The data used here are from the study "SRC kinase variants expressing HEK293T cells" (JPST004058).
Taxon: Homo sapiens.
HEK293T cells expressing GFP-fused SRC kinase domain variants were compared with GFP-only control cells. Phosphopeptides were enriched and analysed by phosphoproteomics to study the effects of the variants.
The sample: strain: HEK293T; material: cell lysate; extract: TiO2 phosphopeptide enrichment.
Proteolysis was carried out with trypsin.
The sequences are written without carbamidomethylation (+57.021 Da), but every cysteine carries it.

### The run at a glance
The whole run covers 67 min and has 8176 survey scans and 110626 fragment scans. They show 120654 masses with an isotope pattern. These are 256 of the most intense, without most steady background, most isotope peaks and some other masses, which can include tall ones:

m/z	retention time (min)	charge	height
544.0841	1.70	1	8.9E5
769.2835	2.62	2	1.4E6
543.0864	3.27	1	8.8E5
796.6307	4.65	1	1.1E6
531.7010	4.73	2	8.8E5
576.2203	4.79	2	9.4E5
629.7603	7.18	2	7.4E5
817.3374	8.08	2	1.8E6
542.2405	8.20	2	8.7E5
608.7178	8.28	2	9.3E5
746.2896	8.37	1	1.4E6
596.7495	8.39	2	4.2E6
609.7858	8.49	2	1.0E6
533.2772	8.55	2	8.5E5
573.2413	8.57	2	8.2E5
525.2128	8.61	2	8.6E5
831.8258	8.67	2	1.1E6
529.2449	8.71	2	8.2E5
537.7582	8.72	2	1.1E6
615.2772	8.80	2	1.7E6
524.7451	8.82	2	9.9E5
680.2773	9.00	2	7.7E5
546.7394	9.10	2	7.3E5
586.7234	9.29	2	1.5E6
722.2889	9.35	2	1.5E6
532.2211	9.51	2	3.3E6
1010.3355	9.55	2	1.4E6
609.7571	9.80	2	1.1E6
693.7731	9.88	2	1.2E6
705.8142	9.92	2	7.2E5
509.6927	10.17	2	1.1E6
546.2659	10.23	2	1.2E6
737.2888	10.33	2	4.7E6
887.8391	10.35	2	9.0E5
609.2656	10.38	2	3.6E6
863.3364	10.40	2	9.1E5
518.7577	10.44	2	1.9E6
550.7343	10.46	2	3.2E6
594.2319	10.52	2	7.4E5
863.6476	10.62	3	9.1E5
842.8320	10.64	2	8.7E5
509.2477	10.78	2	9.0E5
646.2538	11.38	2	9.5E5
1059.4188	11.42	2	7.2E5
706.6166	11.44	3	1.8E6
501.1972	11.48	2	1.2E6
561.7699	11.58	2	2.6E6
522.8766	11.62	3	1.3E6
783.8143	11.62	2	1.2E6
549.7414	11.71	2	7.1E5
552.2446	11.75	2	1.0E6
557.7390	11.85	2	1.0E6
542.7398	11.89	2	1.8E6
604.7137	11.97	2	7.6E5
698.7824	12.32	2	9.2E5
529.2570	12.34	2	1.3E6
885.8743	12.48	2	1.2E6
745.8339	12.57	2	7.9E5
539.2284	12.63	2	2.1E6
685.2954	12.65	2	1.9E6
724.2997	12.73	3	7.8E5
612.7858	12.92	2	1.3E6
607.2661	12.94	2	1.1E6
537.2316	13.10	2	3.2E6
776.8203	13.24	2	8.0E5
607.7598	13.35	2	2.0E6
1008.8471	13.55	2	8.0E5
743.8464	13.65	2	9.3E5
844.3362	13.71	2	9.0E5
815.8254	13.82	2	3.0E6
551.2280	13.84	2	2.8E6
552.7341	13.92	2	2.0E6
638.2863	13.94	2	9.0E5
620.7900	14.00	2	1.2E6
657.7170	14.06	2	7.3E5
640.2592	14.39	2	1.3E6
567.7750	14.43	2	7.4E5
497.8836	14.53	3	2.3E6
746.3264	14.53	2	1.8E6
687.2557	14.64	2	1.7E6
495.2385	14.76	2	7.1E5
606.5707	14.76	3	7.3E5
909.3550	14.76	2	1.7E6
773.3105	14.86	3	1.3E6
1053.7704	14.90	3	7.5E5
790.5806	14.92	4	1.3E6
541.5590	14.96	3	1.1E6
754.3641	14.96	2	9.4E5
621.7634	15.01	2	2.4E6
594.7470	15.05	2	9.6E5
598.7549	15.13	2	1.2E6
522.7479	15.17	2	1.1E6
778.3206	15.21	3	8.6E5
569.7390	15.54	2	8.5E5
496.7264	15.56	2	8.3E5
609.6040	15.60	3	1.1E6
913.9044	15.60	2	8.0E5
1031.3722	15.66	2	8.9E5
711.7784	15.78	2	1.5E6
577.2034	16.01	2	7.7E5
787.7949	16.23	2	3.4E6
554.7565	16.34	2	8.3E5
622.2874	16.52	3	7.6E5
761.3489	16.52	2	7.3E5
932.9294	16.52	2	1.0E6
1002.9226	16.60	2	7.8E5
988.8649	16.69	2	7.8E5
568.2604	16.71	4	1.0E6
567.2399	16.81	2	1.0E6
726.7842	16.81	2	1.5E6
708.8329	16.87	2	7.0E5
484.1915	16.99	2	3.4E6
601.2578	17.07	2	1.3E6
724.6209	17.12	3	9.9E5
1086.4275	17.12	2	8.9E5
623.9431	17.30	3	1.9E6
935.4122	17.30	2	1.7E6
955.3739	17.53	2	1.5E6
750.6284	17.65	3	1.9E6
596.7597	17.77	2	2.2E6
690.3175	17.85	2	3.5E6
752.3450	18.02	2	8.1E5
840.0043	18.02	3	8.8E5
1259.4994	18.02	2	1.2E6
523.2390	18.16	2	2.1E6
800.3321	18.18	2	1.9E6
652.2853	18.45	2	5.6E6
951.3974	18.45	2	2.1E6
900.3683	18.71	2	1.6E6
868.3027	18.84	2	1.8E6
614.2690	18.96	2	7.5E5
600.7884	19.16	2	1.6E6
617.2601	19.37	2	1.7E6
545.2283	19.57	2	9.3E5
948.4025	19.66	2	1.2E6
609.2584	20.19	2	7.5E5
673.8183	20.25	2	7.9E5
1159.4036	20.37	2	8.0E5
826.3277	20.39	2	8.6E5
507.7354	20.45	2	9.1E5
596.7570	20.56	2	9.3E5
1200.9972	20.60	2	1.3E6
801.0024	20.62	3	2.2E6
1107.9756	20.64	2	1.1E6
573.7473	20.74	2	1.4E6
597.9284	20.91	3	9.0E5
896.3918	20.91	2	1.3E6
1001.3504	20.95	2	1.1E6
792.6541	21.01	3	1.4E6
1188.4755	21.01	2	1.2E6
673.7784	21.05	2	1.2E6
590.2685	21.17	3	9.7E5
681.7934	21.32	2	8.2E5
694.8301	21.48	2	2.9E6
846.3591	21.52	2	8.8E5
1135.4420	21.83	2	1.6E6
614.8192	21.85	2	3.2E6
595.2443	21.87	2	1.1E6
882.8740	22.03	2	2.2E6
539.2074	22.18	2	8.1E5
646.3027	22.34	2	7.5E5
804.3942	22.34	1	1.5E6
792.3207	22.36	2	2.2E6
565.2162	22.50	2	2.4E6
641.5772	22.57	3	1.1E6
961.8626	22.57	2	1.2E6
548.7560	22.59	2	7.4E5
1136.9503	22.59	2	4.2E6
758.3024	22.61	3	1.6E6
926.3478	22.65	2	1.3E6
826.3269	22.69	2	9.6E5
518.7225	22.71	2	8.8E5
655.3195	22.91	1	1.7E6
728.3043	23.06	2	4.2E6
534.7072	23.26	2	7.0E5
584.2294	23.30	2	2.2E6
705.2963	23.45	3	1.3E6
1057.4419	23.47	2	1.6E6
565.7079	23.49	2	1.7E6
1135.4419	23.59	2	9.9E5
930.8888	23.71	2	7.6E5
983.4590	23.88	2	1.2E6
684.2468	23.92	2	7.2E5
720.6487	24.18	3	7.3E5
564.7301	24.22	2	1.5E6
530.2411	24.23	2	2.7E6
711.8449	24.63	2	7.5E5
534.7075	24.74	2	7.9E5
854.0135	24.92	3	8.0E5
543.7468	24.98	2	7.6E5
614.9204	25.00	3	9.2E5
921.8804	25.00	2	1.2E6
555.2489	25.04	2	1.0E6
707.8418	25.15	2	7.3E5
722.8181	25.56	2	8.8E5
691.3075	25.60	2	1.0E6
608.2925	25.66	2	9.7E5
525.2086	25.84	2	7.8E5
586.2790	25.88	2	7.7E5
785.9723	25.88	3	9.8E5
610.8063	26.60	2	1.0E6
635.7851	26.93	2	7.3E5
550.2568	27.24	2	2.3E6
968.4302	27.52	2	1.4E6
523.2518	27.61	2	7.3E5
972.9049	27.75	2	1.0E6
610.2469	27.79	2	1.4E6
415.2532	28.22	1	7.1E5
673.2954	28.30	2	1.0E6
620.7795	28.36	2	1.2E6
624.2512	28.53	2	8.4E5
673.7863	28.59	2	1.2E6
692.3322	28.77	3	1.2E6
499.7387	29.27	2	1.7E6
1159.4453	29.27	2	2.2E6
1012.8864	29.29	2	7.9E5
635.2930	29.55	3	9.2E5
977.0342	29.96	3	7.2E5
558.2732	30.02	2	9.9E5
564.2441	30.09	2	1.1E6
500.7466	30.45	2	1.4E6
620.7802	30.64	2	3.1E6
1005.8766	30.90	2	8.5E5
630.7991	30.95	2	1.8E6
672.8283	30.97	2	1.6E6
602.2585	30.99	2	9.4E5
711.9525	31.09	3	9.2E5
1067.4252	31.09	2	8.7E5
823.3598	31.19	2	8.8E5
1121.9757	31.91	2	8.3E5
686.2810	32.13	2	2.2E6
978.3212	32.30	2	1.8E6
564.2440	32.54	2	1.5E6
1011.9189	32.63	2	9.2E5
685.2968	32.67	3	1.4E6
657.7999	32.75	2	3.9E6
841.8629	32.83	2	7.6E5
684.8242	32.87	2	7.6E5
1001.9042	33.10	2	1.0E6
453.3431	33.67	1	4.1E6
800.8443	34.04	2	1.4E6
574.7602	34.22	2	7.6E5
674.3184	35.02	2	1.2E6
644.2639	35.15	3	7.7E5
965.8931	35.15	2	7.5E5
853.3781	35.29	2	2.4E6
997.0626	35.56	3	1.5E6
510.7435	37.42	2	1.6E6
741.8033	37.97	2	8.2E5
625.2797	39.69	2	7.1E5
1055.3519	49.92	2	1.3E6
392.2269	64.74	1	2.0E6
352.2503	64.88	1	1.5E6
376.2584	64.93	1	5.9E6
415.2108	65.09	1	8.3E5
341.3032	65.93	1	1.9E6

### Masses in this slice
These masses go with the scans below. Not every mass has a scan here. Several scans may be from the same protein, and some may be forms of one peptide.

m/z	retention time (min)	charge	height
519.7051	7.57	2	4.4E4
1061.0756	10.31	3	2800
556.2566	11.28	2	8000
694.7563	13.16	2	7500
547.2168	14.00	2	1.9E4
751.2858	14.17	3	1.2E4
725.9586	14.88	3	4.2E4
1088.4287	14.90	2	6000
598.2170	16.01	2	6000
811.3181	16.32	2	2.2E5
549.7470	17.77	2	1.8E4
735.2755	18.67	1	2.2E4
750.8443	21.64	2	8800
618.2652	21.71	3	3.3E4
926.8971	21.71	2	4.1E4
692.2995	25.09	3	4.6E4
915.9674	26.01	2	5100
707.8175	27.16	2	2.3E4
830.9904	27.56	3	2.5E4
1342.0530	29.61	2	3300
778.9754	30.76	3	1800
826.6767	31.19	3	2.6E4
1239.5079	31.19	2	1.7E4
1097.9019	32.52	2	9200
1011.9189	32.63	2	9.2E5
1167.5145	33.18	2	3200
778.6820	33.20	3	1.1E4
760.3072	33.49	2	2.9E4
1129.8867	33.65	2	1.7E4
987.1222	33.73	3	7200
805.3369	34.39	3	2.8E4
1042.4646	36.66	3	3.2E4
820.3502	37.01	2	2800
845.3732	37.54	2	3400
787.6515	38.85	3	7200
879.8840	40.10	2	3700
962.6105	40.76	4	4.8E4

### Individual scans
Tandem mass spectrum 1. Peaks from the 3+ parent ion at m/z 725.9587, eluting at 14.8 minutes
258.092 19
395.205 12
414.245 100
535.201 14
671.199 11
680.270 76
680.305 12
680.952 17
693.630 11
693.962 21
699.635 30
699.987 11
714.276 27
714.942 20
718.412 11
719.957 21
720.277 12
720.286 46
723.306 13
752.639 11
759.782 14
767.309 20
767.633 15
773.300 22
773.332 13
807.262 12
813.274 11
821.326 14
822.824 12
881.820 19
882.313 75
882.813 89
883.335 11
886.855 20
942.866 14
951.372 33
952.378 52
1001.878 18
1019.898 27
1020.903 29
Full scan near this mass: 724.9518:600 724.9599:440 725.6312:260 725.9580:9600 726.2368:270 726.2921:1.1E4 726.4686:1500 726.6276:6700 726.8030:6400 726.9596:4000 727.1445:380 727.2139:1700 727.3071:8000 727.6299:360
Peak labels: 414.245 is y4, 773.332 is y7, 821.326 is y13²⁺, 886.855 is y14²⁺, 951.372 is y15²⁺, 1019.898 is y16²⁺, 680.270 is y16³⁺, 535.201 is b4, 759.782 is b11²⁺, 881.820 is b13²⁺, 942.866 is y15-NH3²⁺, 719.957 is prec-H2O³⁺, 720.277 is prec-NH3³⁺, 720.286 is prec-H2O³⁺ 13C
Best match: HHEMPREY[Phospho]NEDEDPAAR (fairly confident)
From: Protein Red (IK, Q13123)

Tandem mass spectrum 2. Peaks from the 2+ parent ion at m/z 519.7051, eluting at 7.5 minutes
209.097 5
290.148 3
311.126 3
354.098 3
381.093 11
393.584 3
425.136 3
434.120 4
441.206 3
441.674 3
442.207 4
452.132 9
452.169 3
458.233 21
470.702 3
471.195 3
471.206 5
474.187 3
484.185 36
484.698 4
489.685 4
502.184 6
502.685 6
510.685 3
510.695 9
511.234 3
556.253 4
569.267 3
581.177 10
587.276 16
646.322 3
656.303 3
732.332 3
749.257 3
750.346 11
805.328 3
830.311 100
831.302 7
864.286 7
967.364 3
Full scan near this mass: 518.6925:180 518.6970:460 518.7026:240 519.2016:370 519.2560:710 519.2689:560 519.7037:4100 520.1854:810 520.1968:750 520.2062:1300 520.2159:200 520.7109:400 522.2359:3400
Peak labels: 290.148 is y2, 458.233 is y4, 587.276 is y5, 830.311 is y6, 967.364 is y7, 484.185 is y7²⁺, 452.132 is b3, 581.177 is b4, 749.257 is b6, 864.286 is b7, 441.206 is y4-NH3, 569.267 is y5-H2O, 434.120 is b3-H2O, 510.695 is prec-H2O²⁺, 381.093 is internal HY[Phospho]
Best match: AHY[Phospho]EPADR (confident)
From: Mitogen-activated protein kinase kinase kinase kinase 4 (MAP4K4, O95819)

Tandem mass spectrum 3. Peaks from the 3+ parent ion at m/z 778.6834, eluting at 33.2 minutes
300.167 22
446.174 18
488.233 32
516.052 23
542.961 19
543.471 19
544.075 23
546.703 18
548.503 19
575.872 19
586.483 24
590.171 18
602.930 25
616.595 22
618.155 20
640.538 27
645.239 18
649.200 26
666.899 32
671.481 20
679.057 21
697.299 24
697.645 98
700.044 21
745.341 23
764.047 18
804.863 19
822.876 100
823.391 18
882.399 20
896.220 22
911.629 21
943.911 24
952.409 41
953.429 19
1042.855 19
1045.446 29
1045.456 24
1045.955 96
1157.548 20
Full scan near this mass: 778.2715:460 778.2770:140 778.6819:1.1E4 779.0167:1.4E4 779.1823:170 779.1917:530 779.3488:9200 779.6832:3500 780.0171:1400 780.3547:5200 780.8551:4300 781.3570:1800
Peak labels: 822.876 is y14²⁺, 952.409 is y17²⁺, 1045.456 is y18²⁺, 488.233 is b4, 943.911 is y17-NH3²⁺
Best match: MLWGSDPY[Phospho]PHAEPQQATTPK (fairly confident)
From: Protein PRRC2C (PRRC2C, Q9Y520)

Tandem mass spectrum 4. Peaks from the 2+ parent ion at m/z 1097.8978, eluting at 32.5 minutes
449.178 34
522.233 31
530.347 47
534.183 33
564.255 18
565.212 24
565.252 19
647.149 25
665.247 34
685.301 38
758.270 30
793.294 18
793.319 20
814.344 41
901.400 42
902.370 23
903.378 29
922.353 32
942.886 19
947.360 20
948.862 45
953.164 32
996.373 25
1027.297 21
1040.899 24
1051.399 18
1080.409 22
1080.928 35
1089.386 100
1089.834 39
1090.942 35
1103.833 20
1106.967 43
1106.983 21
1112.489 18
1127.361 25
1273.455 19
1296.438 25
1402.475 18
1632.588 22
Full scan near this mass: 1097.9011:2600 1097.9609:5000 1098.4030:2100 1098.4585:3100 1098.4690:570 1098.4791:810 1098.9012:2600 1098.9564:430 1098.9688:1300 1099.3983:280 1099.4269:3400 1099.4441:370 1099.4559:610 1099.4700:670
Peak labels: 522.233 is y4, 685.301 is y5, 814.344 is y6, 1273.455 is y9, 1402.475 is y10, 947.360 is y14²⁺, 449.178 is b3, 665.247 is b5, 793.319 is b6, 922.353 is b7, 1051.399 is b8, 1080.409 is y8-CH4SO, 1127.361 is y8-NH3, 1089.386 is prec-NH3²⁺
Best match: WDFDTQEEYS[Phospho]EYM[Oxidation]NNK (leaning); else WDFDTQEEY[Phospho]SEYM[Oxidation]NNK (doubtful)
From: Protein Red (IK, Q13123)

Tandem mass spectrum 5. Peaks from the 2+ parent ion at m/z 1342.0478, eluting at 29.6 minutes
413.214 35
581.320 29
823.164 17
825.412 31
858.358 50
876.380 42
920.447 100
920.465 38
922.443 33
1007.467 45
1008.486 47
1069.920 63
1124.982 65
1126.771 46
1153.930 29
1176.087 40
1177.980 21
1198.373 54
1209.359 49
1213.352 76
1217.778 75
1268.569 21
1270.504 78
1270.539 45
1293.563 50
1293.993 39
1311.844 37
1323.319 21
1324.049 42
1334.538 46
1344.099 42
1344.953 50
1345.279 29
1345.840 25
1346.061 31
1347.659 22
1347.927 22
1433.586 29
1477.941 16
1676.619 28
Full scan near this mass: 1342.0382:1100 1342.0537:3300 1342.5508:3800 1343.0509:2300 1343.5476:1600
Peak labels: 920.447 is y9, 1007.467 is y10, 876.380 is b9, 1433.586 is b13, 1676.619 is b14, 858.358 is b9-H2O
Best match: NASSVSQDSWEQNY[Phospho]SPGEGFQSAK (tentative)
From: Partitioning defective 3 homolog (PARD3, Q8TEW0), if the peptide is right

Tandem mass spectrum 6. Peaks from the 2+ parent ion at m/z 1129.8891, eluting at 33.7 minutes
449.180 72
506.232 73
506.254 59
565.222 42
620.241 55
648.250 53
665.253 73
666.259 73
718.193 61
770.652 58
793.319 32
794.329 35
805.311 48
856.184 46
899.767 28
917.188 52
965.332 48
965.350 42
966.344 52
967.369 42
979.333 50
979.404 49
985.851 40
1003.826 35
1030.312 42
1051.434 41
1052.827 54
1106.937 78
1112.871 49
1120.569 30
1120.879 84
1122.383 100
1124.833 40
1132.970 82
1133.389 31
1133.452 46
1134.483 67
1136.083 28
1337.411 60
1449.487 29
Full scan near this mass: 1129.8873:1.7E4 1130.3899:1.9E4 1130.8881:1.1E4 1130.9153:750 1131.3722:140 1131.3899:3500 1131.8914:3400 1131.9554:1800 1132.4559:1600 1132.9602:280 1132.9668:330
Peak labels: 506.232 is y4, 965.350 is y7, 1337.411 is y9, 979.333 is y14²⁺, 449.180 is b3, 665.253 is b5, 793.319 is b6, 1120.879 is prec-H2O²⁺
Best match: WDFDTQEEY[Phospho]SEY[Phospho]MNNK (tentative); else WDFDTQEEY[Phospho]S[Phospho]EYMNNK (doubtful); else WDFDTQEEYS[Phospho]EY[Phospho]MNNK (doubtful)
From: Protein Red (IK, Q13123)

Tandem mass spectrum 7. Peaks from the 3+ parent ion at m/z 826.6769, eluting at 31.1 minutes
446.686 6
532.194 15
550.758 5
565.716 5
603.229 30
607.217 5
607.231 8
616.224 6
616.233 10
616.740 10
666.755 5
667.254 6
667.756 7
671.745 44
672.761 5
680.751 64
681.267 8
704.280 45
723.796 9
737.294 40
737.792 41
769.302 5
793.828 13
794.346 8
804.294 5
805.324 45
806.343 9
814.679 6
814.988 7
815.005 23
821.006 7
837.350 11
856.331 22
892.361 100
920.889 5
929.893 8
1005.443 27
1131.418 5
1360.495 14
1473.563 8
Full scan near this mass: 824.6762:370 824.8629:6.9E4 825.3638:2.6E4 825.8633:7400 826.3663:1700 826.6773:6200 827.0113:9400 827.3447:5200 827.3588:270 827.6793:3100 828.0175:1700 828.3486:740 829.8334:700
Peak labels: 532.194 is y3, 603.229 is y4, 704.280 is y5, 805.324 is y6, 892.361 is y7, 446.686 is y7²⁺, 1005.443 is y8, 565.716 is b9²⁺, 616.233 is b10²⁺, 1360.495 is b11, 680.751 is b11²⁺, 1473.563 is b12, 737.294 is b12²⁺, 793.828 is b13²⁺, 837.350 is b14²⁺, 550.758 is y9-H2O²⁺, 607.231 is b10-H2O²⁺, 671.745 is b11-H2O²⁺, 929.893 is b16-NH3²⁺, 821.006 is prec-NH3³⁺, 737.792 is b12²⁺ 13C
Best match: DGVNKDY[Phospho]EETELISTTANY[Phospho]R (fairly confident)
From: Protein Red (IK, Q13123)

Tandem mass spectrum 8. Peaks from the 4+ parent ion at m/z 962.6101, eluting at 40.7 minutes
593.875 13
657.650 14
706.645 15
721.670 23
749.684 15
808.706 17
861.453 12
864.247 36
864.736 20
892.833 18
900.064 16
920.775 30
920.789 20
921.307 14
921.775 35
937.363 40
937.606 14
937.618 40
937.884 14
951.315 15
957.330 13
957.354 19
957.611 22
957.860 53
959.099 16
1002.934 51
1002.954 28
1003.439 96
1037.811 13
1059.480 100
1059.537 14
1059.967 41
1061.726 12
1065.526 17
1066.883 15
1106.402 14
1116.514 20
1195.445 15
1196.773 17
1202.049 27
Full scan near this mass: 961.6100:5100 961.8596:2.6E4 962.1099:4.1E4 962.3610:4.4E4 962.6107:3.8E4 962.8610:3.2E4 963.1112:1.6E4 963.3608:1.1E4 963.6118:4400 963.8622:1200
Peak labels: -
Best match: no peptide assigned

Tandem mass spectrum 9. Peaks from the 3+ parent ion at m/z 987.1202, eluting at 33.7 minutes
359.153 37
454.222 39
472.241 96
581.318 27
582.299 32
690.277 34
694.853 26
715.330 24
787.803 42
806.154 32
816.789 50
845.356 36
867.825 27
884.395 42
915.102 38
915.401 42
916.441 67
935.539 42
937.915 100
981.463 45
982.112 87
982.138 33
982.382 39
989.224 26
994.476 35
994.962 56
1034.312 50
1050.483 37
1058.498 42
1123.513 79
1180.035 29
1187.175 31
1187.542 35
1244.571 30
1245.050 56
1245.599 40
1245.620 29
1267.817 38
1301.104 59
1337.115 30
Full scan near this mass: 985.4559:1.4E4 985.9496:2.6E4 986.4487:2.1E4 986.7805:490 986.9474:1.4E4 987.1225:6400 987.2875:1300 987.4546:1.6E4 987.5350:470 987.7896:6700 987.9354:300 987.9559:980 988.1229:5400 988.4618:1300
Peak labels: 694.853 is y12²⁺, 937.915 is y16²⁺, 994.476 is y17²⁺, 1058.498 is y18²⁺, 1244.571 is y21²⁺, 1301.104 is y22²⁺, 915.102 is y24³⁺, 359.153 is b4, 472.241 is b5, 715.330 is b7, 454.222 is b5-H2O, 981.463 is prec-NH3³⁺
Best match: SEAALDQEQITAAY[Phospho]SVEHNQLEAHPK (fairly confident)
From: Protein PRRC2C (PRRC2C, Q9Y520)

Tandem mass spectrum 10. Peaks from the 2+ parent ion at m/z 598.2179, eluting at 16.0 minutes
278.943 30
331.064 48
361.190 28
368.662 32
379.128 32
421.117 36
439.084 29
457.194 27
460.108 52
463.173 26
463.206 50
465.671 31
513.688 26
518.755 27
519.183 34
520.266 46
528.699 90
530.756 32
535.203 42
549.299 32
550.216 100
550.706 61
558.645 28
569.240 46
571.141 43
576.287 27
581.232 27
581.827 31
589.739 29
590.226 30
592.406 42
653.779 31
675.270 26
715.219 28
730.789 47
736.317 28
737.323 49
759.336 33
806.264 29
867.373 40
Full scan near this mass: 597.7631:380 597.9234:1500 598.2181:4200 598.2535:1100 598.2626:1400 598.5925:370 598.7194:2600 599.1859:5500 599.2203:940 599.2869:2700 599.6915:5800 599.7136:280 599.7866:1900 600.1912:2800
Peak labels: 463.206 is y3, 576.287 is y4, 736.317 is y5, 368.662 is y5²⁺, 331.064 is b2, 460.108 is b3
Best match: SY[Phospho]ECLQCR (confident)
From: Zinc finger protein 567 (ZNF567, Q8N184)

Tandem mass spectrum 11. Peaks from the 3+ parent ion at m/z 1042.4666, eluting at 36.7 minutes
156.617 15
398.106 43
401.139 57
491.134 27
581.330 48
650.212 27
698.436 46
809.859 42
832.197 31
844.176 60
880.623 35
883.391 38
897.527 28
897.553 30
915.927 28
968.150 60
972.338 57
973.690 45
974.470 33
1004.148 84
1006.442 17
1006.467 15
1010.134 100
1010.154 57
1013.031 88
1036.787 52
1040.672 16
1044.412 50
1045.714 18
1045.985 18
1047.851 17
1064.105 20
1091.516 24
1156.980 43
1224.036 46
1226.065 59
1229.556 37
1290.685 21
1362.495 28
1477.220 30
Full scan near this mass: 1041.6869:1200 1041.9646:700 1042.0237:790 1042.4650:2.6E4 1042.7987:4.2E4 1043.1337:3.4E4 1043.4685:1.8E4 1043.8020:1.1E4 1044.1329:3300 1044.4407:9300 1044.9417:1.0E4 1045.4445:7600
Peak labels: -
Best match: unknown

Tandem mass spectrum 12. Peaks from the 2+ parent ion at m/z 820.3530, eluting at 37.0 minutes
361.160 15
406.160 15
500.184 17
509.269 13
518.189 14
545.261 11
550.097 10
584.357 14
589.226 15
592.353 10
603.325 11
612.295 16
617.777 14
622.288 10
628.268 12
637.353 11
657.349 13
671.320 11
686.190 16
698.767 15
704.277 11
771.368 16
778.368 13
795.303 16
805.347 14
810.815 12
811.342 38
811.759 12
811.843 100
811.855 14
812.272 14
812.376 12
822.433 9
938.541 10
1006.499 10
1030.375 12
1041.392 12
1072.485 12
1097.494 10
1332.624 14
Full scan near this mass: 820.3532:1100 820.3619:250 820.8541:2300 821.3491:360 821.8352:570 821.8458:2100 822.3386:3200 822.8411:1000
Peak labels: 617.777 is y9²⁺, 406.160 is b3, 805.347 is b6, 1030.375 is b7-H2O, 771.368 is prec-H3PO4²⁺, 811.342 is prec-H2O²⁺, 811.843 is prec-NH3²⁺
Best match: EEFYVHY[Phospho]VGFNR (tentative)
From: Histone acetyltransferase KAT8 (KAT8, Q9H7Z6), if the peptide is right

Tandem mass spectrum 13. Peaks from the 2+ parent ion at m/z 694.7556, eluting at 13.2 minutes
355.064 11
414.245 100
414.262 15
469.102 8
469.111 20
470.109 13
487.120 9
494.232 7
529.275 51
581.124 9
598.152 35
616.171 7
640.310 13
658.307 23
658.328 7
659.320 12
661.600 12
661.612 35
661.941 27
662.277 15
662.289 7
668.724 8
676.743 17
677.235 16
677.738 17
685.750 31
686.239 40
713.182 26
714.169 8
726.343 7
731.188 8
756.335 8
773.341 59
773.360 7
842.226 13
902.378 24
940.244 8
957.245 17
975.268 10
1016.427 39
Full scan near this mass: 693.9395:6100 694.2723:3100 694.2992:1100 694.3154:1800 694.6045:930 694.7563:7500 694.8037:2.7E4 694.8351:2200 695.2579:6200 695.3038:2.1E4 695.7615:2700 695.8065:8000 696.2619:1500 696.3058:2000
Peak labels: 414.245 is y4, 529.275 is y5, 658.307 is y6, 773.341 is y7, 902.378 is y8, 1016.427 is y9, 487.120 is b3, 616.171 is b4, 731.188 is b5, 975.268 is b7, 640.310 is y6-H2O, 355.064 is b2-H2O, 469.111 is b3-H2O, 598.152 is b4-H2O, 713.182 is b5-H2O, 714.169 is b5-NH3, 842.226 is b6-H2O, 957.245 is b7-H2O, 685.750 is prec-H2O²⁺, 686.239 is prec-NH3²⁺
Best match: EY[Phospho]NEDEDPAAR (confident)
From: Protein Red (IK, Q13123)

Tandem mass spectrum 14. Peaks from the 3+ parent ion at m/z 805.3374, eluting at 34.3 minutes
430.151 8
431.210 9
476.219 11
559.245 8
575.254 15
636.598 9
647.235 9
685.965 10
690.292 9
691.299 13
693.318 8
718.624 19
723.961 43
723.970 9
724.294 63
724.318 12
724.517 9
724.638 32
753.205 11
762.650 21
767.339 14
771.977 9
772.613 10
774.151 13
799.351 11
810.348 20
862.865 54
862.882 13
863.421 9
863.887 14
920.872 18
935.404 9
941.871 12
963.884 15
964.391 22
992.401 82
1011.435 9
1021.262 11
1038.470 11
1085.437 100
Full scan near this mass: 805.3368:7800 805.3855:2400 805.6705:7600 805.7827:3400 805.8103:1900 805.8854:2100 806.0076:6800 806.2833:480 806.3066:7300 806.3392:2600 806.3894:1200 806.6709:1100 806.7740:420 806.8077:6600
Compared with scan 3, this peptide measures about 79.96 Da heavier. Moved by the same mass, divided by the ion's charge: that scan's y14²⁺ to 862.865, y17²⁺ to 992.401, y18²⁺ to 1085.437.
Peak labels: 862.865 is y14²⁺, 963.884 is y16²⁺, 992.401 is y17²⁺, 1085.437 is y18²⁺, 723.961 is y18³⁺, 431.210 is b3, 690.292 is b6, 724.294 is y18³⁺ 13C, 964.391 is y16²⁺ 13C
Best match: MLWGSDPY[Phospho]PHAEPQQATT[Phospho]PK (tentative); else MLWGSDPY[Phospho]PHAEPQQAT[Phospho]TPK (doubtful); else MLWGSDPYPHAEPQQAT[Phospho]T[Phospho]PK (doubtful)
From: Protein PRRC2C (PRRC2C, Q9Y520)

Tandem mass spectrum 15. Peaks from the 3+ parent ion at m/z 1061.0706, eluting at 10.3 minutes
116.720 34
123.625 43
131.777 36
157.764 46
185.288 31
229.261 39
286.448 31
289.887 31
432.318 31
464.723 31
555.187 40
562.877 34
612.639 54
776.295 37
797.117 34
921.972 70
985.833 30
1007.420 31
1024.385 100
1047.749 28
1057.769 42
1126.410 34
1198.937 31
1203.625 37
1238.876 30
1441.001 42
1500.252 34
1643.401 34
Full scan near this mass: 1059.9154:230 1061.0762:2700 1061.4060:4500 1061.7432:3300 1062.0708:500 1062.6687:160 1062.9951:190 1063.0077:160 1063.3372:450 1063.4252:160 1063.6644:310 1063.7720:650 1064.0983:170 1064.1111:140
Peak labels: -
Best match: no reliable match

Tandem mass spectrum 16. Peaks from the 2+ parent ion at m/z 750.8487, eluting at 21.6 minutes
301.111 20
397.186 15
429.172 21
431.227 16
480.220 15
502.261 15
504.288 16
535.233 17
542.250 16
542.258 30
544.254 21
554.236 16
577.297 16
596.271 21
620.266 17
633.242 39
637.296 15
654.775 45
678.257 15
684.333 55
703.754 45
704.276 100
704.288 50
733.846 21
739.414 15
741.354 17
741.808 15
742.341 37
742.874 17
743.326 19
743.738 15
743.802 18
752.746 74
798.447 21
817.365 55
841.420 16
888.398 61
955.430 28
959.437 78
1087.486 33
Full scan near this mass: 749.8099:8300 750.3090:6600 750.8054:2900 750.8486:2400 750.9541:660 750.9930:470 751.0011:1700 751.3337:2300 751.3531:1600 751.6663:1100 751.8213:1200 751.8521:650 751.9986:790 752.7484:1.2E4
Peak labels: 633.242 is y4, 704.276 is y5, 817.365 is y6, 888.398 is y7, 959.437 is y8, 480.220 is y8²⁺, 1087.486 is y9, 544.254 is y9²⁺, 542.258 is b5, 684.333 is b7, 596.271 is b6-NH3, 742.341 is prec-NH3²⁺, 429.172 is internal N[Deamidated]GQQ
Best match: LN[Deamidated]GQQAALASQY[Phospho]R (leaning)
From: Protein PRRC2C (PRRC2C, Q9Y520), if the peptide is right

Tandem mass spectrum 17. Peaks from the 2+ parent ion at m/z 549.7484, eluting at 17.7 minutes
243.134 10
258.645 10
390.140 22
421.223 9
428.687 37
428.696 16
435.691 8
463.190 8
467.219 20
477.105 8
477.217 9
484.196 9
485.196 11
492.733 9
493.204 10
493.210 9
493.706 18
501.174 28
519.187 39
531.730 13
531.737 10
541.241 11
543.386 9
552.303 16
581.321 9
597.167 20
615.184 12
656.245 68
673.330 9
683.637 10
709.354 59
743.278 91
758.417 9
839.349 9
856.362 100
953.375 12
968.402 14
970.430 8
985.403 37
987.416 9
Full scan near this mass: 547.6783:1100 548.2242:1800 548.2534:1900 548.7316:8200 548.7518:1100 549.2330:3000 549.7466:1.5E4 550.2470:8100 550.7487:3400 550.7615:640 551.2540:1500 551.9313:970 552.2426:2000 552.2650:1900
Peak labels: 390.140 is y2, 519.187 is y3, 656.245 is y4, 743.278 is y5, 856.362 is y6, 428.687 is y6²⁺, 985.403 is y7, 493.204 is y7²⁺, 243.134 is b2, 709.354 is b6, 501.174 is y3-H2O, 484.196 is y7-H2O²⁺, 597.167 is internal SHEY[Phospho]
Best match: LELSHEY[Phospho]K (confident)
From: Chromodomain-helicase-DNA-binding protein 8 (CHD8, Q9HCK8)

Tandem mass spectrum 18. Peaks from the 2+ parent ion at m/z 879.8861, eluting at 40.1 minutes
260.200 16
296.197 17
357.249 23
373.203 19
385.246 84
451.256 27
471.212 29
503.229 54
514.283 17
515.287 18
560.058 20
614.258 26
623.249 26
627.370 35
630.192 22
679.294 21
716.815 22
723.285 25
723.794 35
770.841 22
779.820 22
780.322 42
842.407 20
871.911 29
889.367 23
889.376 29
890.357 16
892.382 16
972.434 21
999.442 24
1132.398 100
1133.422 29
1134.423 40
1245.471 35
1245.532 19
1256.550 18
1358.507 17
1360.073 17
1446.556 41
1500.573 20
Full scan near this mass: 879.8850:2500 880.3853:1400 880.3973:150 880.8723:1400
Peak labels: 260.200 is y2, 503.229 is y3, 889.367 is y6, 1132.398 is y7, 1245.471 is y8, 623.249 is y8²⁺, 723.285 is y10²⁺, 779.820 is y11²⁺, 385.246 is b4, 514.283 is b5, 627.370 is b6, 999.442 is b8, 1256.550 is b10, 614.258 is y4-H2O, 296.197 is b3-H2O, 357.249 is a4
Best match: LSLAEIY[Phospho]EQEY[Phospho]IK (confident)
From: U3 small nucleolar ribonucleoprotein protein MPP10 (MPHOSPH10, O00566)

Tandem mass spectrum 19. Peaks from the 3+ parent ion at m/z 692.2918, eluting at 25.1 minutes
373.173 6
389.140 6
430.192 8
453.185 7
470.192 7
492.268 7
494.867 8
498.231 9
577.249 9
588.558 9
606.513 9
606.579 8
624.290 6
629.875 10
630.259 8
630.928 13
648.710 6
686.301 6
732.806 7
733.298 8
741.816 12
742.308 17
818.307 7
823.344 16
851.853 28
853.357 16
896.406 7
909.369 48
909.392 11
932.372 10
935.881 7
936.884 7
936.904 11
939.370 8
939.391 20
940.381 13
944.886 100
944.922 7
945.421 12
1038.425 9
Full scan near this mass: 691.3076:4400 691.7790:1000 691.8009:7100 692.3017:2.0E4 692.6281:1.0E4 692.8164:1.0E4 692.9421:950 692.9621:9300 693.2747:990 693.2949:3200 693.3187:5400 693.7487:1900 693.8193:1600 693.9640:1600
Peak labels: -
Best match: no reliable match

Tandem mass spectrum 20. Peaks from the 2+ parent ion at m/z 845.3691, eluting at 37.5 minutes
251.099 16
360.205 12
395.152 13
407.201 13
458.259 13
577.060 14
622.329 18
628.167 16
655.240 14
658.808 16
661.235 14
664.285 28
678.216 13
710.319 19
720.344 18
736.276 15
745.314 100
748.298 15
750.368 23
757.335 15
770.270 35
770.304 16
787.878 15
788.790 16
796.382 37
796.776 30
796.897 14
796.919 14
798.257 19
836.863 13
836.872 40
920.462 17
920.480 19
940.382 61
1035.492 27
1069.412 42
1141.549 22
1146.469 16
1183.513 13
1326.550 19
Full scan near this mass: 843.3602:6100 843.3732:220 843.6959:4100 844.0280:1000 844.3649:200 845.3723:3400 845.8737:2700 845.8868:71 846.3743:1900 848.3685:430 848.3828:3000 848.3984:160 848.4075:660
Peak labels: 655.240 is y5, 770.270 is y6, 940.382 is y8, 1069.412 is y9, 1326.550 is y12, 745.314 is y13²⁺, 750.368 is b7, 920.480 is b9, 1035.492 is b10, 1141.549 is y11-H3PO4, 796.382 is prec-H3PO4²⁺, 836.863 is prec-NH3²⁺
Best match: SLYSGIEGLDES[Phospho]PSR (leaning); else SLYSGIEGLDESPS[Phospho]R (doubtful)
From: Partitioning defective 3 homolog (PARD3, Q8TEW0)

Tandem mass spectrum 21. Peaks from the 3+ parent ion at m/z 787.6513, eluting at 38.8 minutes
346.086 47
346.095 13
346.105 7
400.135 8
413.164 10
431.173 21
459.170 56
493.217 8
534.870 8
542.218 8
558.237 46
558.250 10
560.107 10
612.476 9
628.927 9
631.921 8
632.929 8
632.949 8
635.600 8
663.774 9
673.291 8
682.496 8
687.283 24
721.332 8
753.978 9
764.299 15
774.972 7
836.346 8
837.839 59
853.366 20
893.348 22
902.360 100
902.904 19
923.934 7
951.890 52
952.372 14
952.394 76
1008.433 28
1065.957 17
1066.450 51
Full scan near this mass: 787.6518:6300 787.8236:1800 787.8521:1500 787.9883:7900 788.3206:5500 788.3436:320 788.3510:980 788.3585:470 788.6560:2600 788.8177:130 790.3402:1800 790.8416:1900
Peak labels: 542.218 is y8²⁺, 764.299 is y12²⁺, 837.839 is y13²⁺, 902.360 is y14²⁺, 951.890 is y15²⁺, 1008.433 is y16²⁺, 1065.957 is y17²⁺, 346.086 is b3, 459.170 is b4, 558.237 is b5, 687.283 is b6, 493.217 is y8-H3PO4²⁺, 853.366 is y14-H3PO4²⁺, 893.348 is y14-H2O²⁺, 902.904 is y15-H3PO4²⁺, 952.394 is y15²⁺ 13C
Best match: DDDLVEFSDLES[Phospho]EDDERPR (leaning); else DDDLVEFS[Phospho]DLESEDDERPR (doubtful)
From: Chromodomain-helicase-DNA-binding protein 8 (CHD8, Q9HCK8)

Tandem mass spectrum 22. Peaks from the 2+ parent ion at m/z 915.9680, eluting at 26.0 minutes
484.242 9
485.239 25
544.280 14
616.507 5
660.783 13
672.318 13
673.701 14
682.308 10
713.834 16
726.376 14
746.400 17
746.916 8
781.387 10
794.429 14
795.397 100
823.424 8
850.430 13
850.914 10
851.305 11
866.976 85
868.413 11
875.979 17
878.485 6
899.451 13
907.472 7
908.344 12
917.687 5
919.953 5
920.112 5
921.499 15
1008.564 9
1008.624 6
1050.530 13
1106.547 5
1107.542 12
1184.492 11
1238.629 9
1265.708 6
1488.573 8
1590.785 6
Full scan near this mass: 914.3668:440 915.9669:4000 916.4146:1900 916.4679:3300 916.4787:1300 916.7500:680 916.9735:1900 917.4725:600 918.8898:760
Peak labels: 682.308 is y6, 781.387 is y7, 1106.547 is y10, 795.397 is y14²⁺, 921.499 is b8, 1050.530 is b9, 1008.564 is y10-H3PO4, 1265.708 is y12-H3PO4, 746.400 is y14-H3PO4²⁺, 850.430 is y15-H2O²⁺, 850.914 is y15-NH3²⁺, 866.976 is prec-H3PO4²⁺, 484.242 is internal PEEK
Best match: IQPEEKPVEVS[Phospho]PAVTK (leaning); else IQPEEKPVEVSPAVT[Phospho]K (doubtful)
From: Spartin (SPART, Q8N0X7)

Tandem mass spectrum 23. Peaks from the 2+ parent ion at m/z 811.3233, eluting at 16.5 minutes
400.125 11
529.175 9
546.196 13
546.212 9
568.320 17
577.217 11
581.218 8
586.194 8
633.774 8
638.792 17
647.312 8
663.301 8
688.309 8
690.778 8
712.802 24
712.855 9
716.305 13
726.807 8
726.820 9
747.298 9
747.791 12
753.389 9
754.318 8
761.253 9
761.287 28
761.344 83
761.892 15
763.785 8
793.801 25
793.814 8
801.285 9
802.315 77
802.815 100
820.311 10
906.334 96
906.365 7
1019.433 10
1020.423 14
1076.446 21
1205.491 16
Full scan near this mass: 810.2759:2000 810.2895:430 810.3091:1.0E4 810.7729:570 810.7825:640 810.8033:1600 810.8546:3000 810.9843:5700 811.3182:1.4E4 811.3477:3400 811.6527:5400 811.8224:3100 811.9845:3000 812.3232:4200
Peak labels: 906.334 is y7, 1019.433 is y8, 1076.446 is y9, 1205.491 is y10, 747.298 is y12²⁺, 546.196 is b4, 716.305 is b6, 801.285 is y6-H2O, 400.125 is b3-NH3, 529.175 is b4-NH3, 586.194 is b5-NH3, 688.309 is a6, 802.315 is prec-H2O²⁺, 802.815 is prec-NH3²⁺
Best match: QCQEGLSENSAY[Phospho]R (fairly confident); else QCQEGLSENS[Phospho]AYR (doubtful)
From: YY1-associated protein 1 (YY1AP1, Q9H869)

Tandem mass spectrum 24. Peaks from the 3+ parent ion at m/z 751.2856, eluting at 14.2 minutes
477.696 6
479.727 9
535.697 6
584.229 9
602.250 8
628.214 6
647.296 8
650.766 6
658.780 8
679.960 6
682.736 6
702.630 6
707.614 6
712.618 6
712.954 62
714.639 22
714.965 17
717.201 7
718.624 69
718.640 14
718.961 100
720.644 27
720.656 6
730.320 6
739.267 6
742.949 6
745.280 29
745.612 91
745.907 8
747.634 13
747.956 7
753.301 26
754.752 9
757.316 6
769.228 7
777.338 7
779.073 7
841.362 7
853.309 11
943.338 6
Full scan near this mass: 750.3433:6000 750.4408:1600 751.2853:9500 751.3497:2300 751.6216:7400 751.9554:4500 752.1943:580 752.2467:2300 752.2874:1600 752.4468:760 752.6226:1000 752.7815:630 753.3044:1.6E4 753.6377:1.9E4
Peak labels: 853.309 is y7, 535.697 is b9²⁺, 757.316 is b7-NH3, 943.338 is b16-H2O²⁺, 718.624 is prec-H3PO4³⁺, 745.280 is prec-H2O³⁺, 745.612 is prec-NH3³⁺, 718.961 is prec-H3PO4³⁺ 13C
Best match: QRGSETDT[Phospho]DSEIHES[Phospho]ASDK (doubtful); else QRGS[Phospho]ETDTDSEIHES[Phospho]ASDK (doubtful); else QRGSETDT[Phospho]DSEIHESAS[Phospho]DK (doubtful); else QRGSETDTDS[Phospho]EIHES[Phospho]ASDK (doubtful)
From: Protein PRRC2C (PRRC2C, Q9Y520), if the peptide is right

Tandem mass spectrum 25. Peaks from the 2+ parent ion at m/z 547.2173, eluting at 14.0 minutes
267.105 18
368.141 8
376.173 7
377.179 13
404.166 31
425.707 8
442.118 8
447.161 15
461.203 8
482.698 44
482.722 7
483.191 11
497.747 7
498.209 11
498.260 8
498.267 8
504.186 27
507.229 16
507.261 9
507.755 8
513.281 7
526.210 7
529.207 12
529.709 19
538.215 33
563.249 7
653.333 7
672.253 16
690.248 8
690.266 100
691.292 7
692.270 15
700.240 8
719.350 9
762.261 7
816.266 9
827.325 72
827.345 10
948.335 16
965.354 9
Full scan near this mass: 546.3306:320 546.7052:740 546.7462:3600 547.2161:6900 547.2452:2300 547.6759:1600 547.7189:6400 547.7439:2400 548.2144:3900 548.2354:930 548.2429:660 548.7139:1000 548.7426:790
Peak labels: 447.161 is y3, 504.186 is y4, 690.266 is y5, 827.325 is y6, 482.698 is y7²⁺, 267.105 is b2, 404.166 is b3, 376.173 is a3, 538.215 is prec-H2O²⁺, 461.203 is internal HHW
Best match: [Acetyl]-SHHWGY[Phospho]GK (confident)
From: Carbonic anhydrase 2 (CA2, P00918)

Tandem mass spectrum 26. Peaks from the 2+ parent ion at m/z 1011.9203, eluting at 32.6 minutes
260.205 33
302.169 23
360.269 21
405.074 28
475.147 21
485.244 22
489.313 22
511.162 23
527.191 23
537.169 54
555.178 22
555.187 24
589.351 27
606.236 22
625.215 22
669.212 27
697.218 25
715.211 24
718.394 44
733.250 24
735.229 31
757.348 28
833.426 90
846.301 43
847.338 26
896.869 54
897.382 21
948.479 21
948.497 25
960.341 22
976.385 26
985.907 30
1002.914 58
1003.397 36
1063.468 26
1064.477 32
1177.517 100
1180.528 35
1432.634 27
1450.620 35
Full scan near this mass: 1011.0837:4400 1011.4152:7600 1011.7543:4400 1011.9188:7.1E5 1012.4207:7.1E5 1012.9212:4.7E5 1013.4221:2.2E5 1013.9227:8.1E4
Peak labels: 589.351 is y5, 718.394 is y6, 833.426 is y7, 1063.468 is y9, 1177.517 is y10, 1450.620 is y12, 847.338 is y13²⁺, 896.869 is y14²⁺, 846.301 is b6, 960.341 is b7, 1432.634 is y12-H2O, 555.187 is b4-H2O, 715.211 is b5-H2O, 302.169 is a3, 1002.914 is prec-H2O²⁺, 1003.397 is prec-NH3²⁺, 1064.477 is y9 13C
Best match: ETVY[Phospho]CLNDDDETEVLK (confident)
From: X-ray repair cross-complementing protein 5 (XRCC5, P13010)

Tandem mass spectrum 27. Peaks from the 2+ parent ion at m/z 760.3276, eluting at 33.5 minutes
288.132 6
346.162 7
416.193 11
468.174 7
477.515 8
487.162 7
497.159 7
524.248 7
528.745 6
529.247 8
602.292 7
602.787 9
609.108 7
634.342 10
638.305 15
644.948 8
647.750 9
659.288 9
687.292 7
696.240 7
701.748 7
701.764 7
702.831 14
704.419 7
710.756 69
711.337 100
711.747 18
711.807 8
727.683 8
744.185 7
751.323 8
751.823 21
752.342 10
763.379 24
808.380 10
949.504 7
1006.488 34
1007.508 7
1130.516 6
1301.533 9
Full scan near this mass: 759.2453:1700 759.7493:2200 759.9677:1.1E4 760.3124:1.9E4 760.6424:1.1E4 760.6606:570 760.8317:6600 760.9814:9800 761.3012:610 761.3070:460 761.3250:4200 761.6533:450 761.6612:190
Peak labels: 634.342 is y6, 763.379 is y7, 1006.488 is y9, 1301.533 is y12, 602.292 is y12-H3PO4²⁺, 416.193 is b5-H3PO4, 659.288 is b7-H3PO4, 711.337 is prec-H3PO4²⁺, 751.323 is prec-H2O²⁺, 751.823 is prec-NH3²⁺
Best match: FAGS[Phospho]AGWEGTESLK (fairly confident)
From: Protein Red (IK, Q13123)

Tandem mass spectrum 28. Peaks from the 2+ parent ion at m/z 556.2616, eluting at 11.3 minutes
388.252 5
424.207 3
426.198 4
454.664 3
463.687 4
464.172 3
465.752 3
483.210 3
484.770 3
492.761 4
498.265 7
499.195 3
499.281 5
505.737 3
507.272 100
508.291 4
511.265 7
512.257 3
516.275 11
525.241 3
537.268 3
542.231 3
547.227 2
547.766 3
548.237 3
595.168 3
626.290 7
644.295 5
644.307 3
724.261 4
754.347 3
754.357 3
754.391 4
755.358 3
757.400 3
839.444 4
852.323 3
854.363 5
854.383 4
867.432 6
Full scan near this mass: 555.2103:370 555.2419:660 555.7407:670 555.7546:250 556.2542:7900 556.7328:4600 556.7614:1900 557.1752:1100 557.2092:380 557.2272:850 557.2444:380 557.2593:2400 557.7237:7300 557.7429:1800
Peak labels: 388.252 is y3, 854.363 is y7, 505.737 is y8²⁺, 724.261 is b6, 852.323 is b7, 483.210 is b8²⁺, 511.265 is b5-H3PO4, 626.290 is b6-H3PO4, 754.347 is b7-H3PO4, 867.432 is b8-H3PO4, 507.272 is prec-H3PO4²⁺
Best match: TRPSS[Phospho]DQLK (tentative); else TRPS[Phospho]SDQLK (tentative)
From: Spartin (SPART, Q8N0X7)

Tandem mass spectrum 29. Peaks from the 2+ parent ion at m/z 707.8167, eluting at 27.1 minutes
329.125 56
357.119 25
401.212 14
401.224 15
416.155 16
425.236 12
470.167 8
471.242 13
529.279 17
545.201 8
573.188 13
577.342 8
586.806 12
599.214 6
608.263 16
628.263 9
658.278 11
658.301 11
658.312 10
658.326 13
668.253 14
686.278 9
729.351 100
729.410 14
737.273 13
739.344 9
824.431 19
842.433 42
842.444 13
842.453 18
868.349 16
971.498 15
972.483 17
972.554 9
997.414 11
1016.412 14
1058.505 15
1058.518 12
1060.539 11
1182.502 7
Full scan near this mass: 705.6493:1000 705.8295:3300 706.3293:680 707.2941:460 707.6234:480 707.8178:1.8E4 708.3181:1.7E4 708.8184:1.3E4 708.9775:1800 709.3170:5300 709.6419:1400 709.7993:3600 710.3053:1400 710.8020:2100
Peak labels: 401.212 is y3, 658.312 is y5, 729.351 is y6, 842.433 is y7, 1058.505 is y9, 357.119 is b2, 573.188 is b4, 686.278 is b5, 824.431 is y7-H2O, 868.349 is b7-H2O, 329.125 is a2, 416.155 is a3, 545.201 is a4, 658.278 is a5
Best match: Y[Phospho]LSELAEQPER (confident)
From: Histone acetyltransferase KAT8 (KAT8, Q9H7Z6)

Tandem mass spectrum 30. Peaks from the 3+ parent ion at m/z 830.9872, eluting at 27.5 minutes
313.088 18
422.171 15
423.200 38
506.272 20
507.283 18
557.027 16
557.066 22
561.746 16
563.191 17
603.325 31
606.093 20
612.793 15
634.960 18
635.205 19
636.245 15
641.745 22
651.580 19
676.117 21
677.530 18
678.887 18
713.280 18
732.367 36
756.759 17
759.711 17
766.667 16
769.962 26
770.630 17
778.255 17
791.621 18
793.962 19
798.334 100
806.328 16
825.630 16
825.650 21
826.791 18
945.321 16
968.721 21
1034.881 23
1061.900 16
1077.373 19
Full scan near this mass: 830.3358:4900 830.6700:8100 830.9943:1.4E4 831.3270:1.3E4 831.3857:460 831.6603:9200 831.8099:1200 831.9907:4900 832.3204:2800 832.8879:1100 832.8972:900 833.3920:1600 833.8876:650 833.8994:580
Peak labels: 506.272 is y4, 603.325 is y5, 732.367 is y6, 561.746 is y10²⁺, 778.255 is b14-H2O²⁺
Best match: HSSY[Phospho]PAGTEDDEGM[Oxidation]GEEPSPFR (doubtful); else HSS[Phospho]YPAGTEDDEGM[Oxidation]GEEPSPFR (doubtful); else HS[Phospho]SYPAGTEDDEGM[Oxidation]GEEPSPFR (doubtful)
From: Bcl2-associated agonist of cell death (BAD, Q92934), if the peptide is right

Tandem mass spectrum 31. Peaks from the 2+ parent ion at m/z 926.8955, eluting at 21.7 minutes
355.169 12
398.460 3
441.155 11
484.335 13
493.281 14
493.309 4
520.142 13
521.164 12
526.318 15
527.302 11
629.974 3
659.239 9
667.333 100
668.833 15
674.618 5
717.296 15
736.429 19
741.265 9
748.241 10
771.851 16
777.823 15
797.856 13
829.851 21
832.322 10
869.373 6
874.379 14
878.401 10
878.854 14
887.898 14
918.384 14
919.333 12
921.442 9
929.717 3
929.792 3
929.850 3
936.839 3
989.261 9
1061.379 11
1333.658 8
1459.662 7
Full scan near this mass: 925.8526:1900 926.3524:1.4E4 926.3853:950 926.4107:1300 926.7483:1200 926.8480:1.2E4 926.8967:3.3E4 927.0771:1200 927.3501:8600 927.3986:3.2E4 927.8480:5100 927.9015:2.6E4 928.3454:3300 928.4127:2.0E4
Peak labels: 736.429 is y7, 1333.658 is y11, 667.333 is y11²⁺, 869.373 is y14²⁺, 520.142 is b4, 989.261 is b7, 918.384 is prec-NH3²⁺, 493.281 is internal PLQGP
Best match: DCEDPEY[Phospho]KPLQGPPK (fairly confident)
From: Chromodomain-helicase-DNA-binding protein 8 (CHD8, Q9HCK8)

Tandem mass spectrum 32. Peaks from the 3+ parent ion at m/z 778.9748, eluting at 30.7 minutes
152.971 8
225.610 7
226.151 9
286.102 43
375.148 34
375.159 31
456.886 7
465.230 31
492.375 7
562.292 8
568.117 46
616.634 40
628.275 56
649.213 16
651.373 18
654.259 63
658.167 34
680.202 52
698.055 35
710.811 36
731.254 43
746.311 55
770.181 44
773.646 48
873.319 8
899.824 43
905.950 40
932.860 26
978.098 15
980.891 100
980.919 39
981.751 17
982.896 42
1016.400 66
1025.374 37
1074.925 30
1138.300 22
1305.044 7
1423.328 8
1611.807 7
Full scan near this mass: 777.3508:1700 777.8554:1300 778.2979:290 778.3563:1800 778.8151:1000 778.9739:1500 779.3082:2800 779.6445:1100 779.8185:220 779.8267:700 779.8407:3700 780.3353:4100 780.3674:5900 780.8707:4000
Peak labels: 465.230 is y5, 980.891 is y17²⁺, 1016.400 is y18²⁺, 375.148 is b4, 286.102 is b3-H2O, 746.311 is prec-H3PO4³⁺
Best match: TSDAPY[Phospho]DSADDWSEHISSSGK (tentative)
From: WW domain-containing adapter protein with coiled-coil (WAC, Q9BTA9), if the peptide is right

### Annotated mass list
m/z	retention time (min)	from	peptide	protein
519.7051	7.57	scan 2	AHY[Phospho]EPADR	MAP4K4
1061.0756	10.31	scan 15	unknown	-
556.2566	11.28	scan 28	TRPSS[Phospho]DQLK (site uncertain)	SPART
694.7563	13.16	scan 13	EY[Phospho]NEDEDPAAR	IK
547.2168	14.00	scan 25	[Acetyl]-SHHWGY[Phospho]GK	CA2
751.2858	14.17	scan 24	QRGSETDT[Phospho]DSEIHES[Phospho]ASDK (only a guess)	PRRC2C, if the peptide is right
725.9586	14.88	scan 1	HHEMPREY[Phospho]NEDEDPAAR	IK
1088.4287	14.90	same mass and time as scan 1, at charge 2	HHEMPREY[Phospho]NEDEDPAAR	IK
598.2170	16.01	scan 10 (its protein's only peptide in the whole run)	SY[Phospho]ECLQCR	ZNF567 (rests on one peptide)
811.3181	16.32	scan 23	QCQEGLSENSAY[Phospho]R (site uncertain)	YY1AP1
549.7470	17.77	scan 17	LELSHEY[Phospho]K	CHD8
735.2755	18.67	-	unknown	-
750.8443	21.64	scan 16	LN[Deamidated]GQQAALASQY[Phospho]R (uncertain)	PRRC2C, if the peptide is right
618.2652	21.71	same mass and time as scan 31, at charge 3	DCEDPEY[Phospho]KPLQGPPK	CHD8
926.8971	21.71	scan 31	DCEDPEY[Phospho]KPLQGPPK	CHD8
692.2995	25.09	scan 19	unknown	-
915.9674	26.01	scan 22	IQPEEKPVEVS[Phospho]PAVTK (site uncertain)	SPART
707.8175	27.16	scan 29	Y[Phospho]LSELAEQPER	KAT8
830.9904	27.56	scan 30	HSSY[Phospho]PAGTEDDEGM[Oxidation]GEEPSPFR (only a guess)	BAD, if the peptide is right
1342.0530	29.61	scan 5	NASSVSQDSWEQNY[Phospho]SPGEGFQSAK (uncertain)	PARD3, if the peptide is right
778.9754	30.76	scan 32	TSDAPY[Phospho]DSADDWSEHISSSGK (uncertain)	WAC, if the peptide is right
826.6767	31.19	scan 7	DGVNKDY[Phospho]EETELISTTANY[Phospho]R	IK
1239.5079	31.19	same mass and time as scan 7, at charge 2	DGVNKDY[Phospho]EETELISTTANY[Phospho]R	IK
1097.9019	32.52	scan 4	WDFDTQEEYS[Phospho]EYM[Oxidation]NNK (site uncertain)	IK
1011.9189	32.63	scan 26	ETVY[Phospho]CLNDDDETEVLK	XRCC5
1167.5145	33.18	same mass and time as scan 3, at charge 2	MLWGSDPY[Phospho]PHAEPQQATTPK	PRRC2C
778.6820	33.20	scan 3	MLWGSDPY[Phospho]PHAEPQQATTPK	PRRC2C
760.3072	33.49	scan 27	FAGS[Phospho]AGWEGTESLK	IK
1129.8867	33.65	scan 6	WDFDTQEEY[Phospho]SEY[Phospho]MNNK (site uncertain)	IK
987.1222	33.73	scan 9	SEAALDQEQITAAY[Phospho]SVEHNQLEAHPK	PRRC2C
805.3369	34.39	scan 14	MLWGSDPY[Phospho]PHAEPQQATT[Phospho]PK (site uncertain)	PRRC2C
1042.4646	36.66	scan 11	unknown	-
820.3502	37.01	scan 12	EEFYVHY[Phospho]VGFNR (uncertain)	KAT8, if the peptide is right
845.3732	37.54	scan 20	SLYSGIEGLDES[Phospho]PSR (site uncertain)	PARD3
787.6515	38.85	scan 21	DDDLVEFSDLES[Phospho]EDDERPR (site uncertain)	CHD8
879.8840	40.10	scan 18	LSLAEIY[Phospho]EQEY[Phospho]IK	MPHOSPH10
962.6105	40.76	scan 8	unknown	-

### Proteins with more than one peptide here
- Scans 1, 4, 6, 7, 13 and 27: 5 peptides of Protein Red (IK, Q13123). These scans cover residues 57-73, 108-127, 414-427 and 481-496 of its 557 residues.
- Scans 3, 9 and 14: 2 peptides of Protein PRRC2C (PRRC2C, Q9Y520). These scans cover residues 805-824 and 834-859 of its 2896 residues. Scans 16 and 24 may belong here too.
- Scans 17, 21 and 31: 3 peptides of Chromodomain-helicase-DNA-binding protein 8 (CHD8, Q9HCK8). These scans cover residues 799-806, 1413-1431 and 1690-1704 of its 2581 residues.
- Scans 22 and 28: 2 peptides of Spartin (SPART, Q8N0X7). These scans cover residues 354-362 and 460-475 of its 666 residues.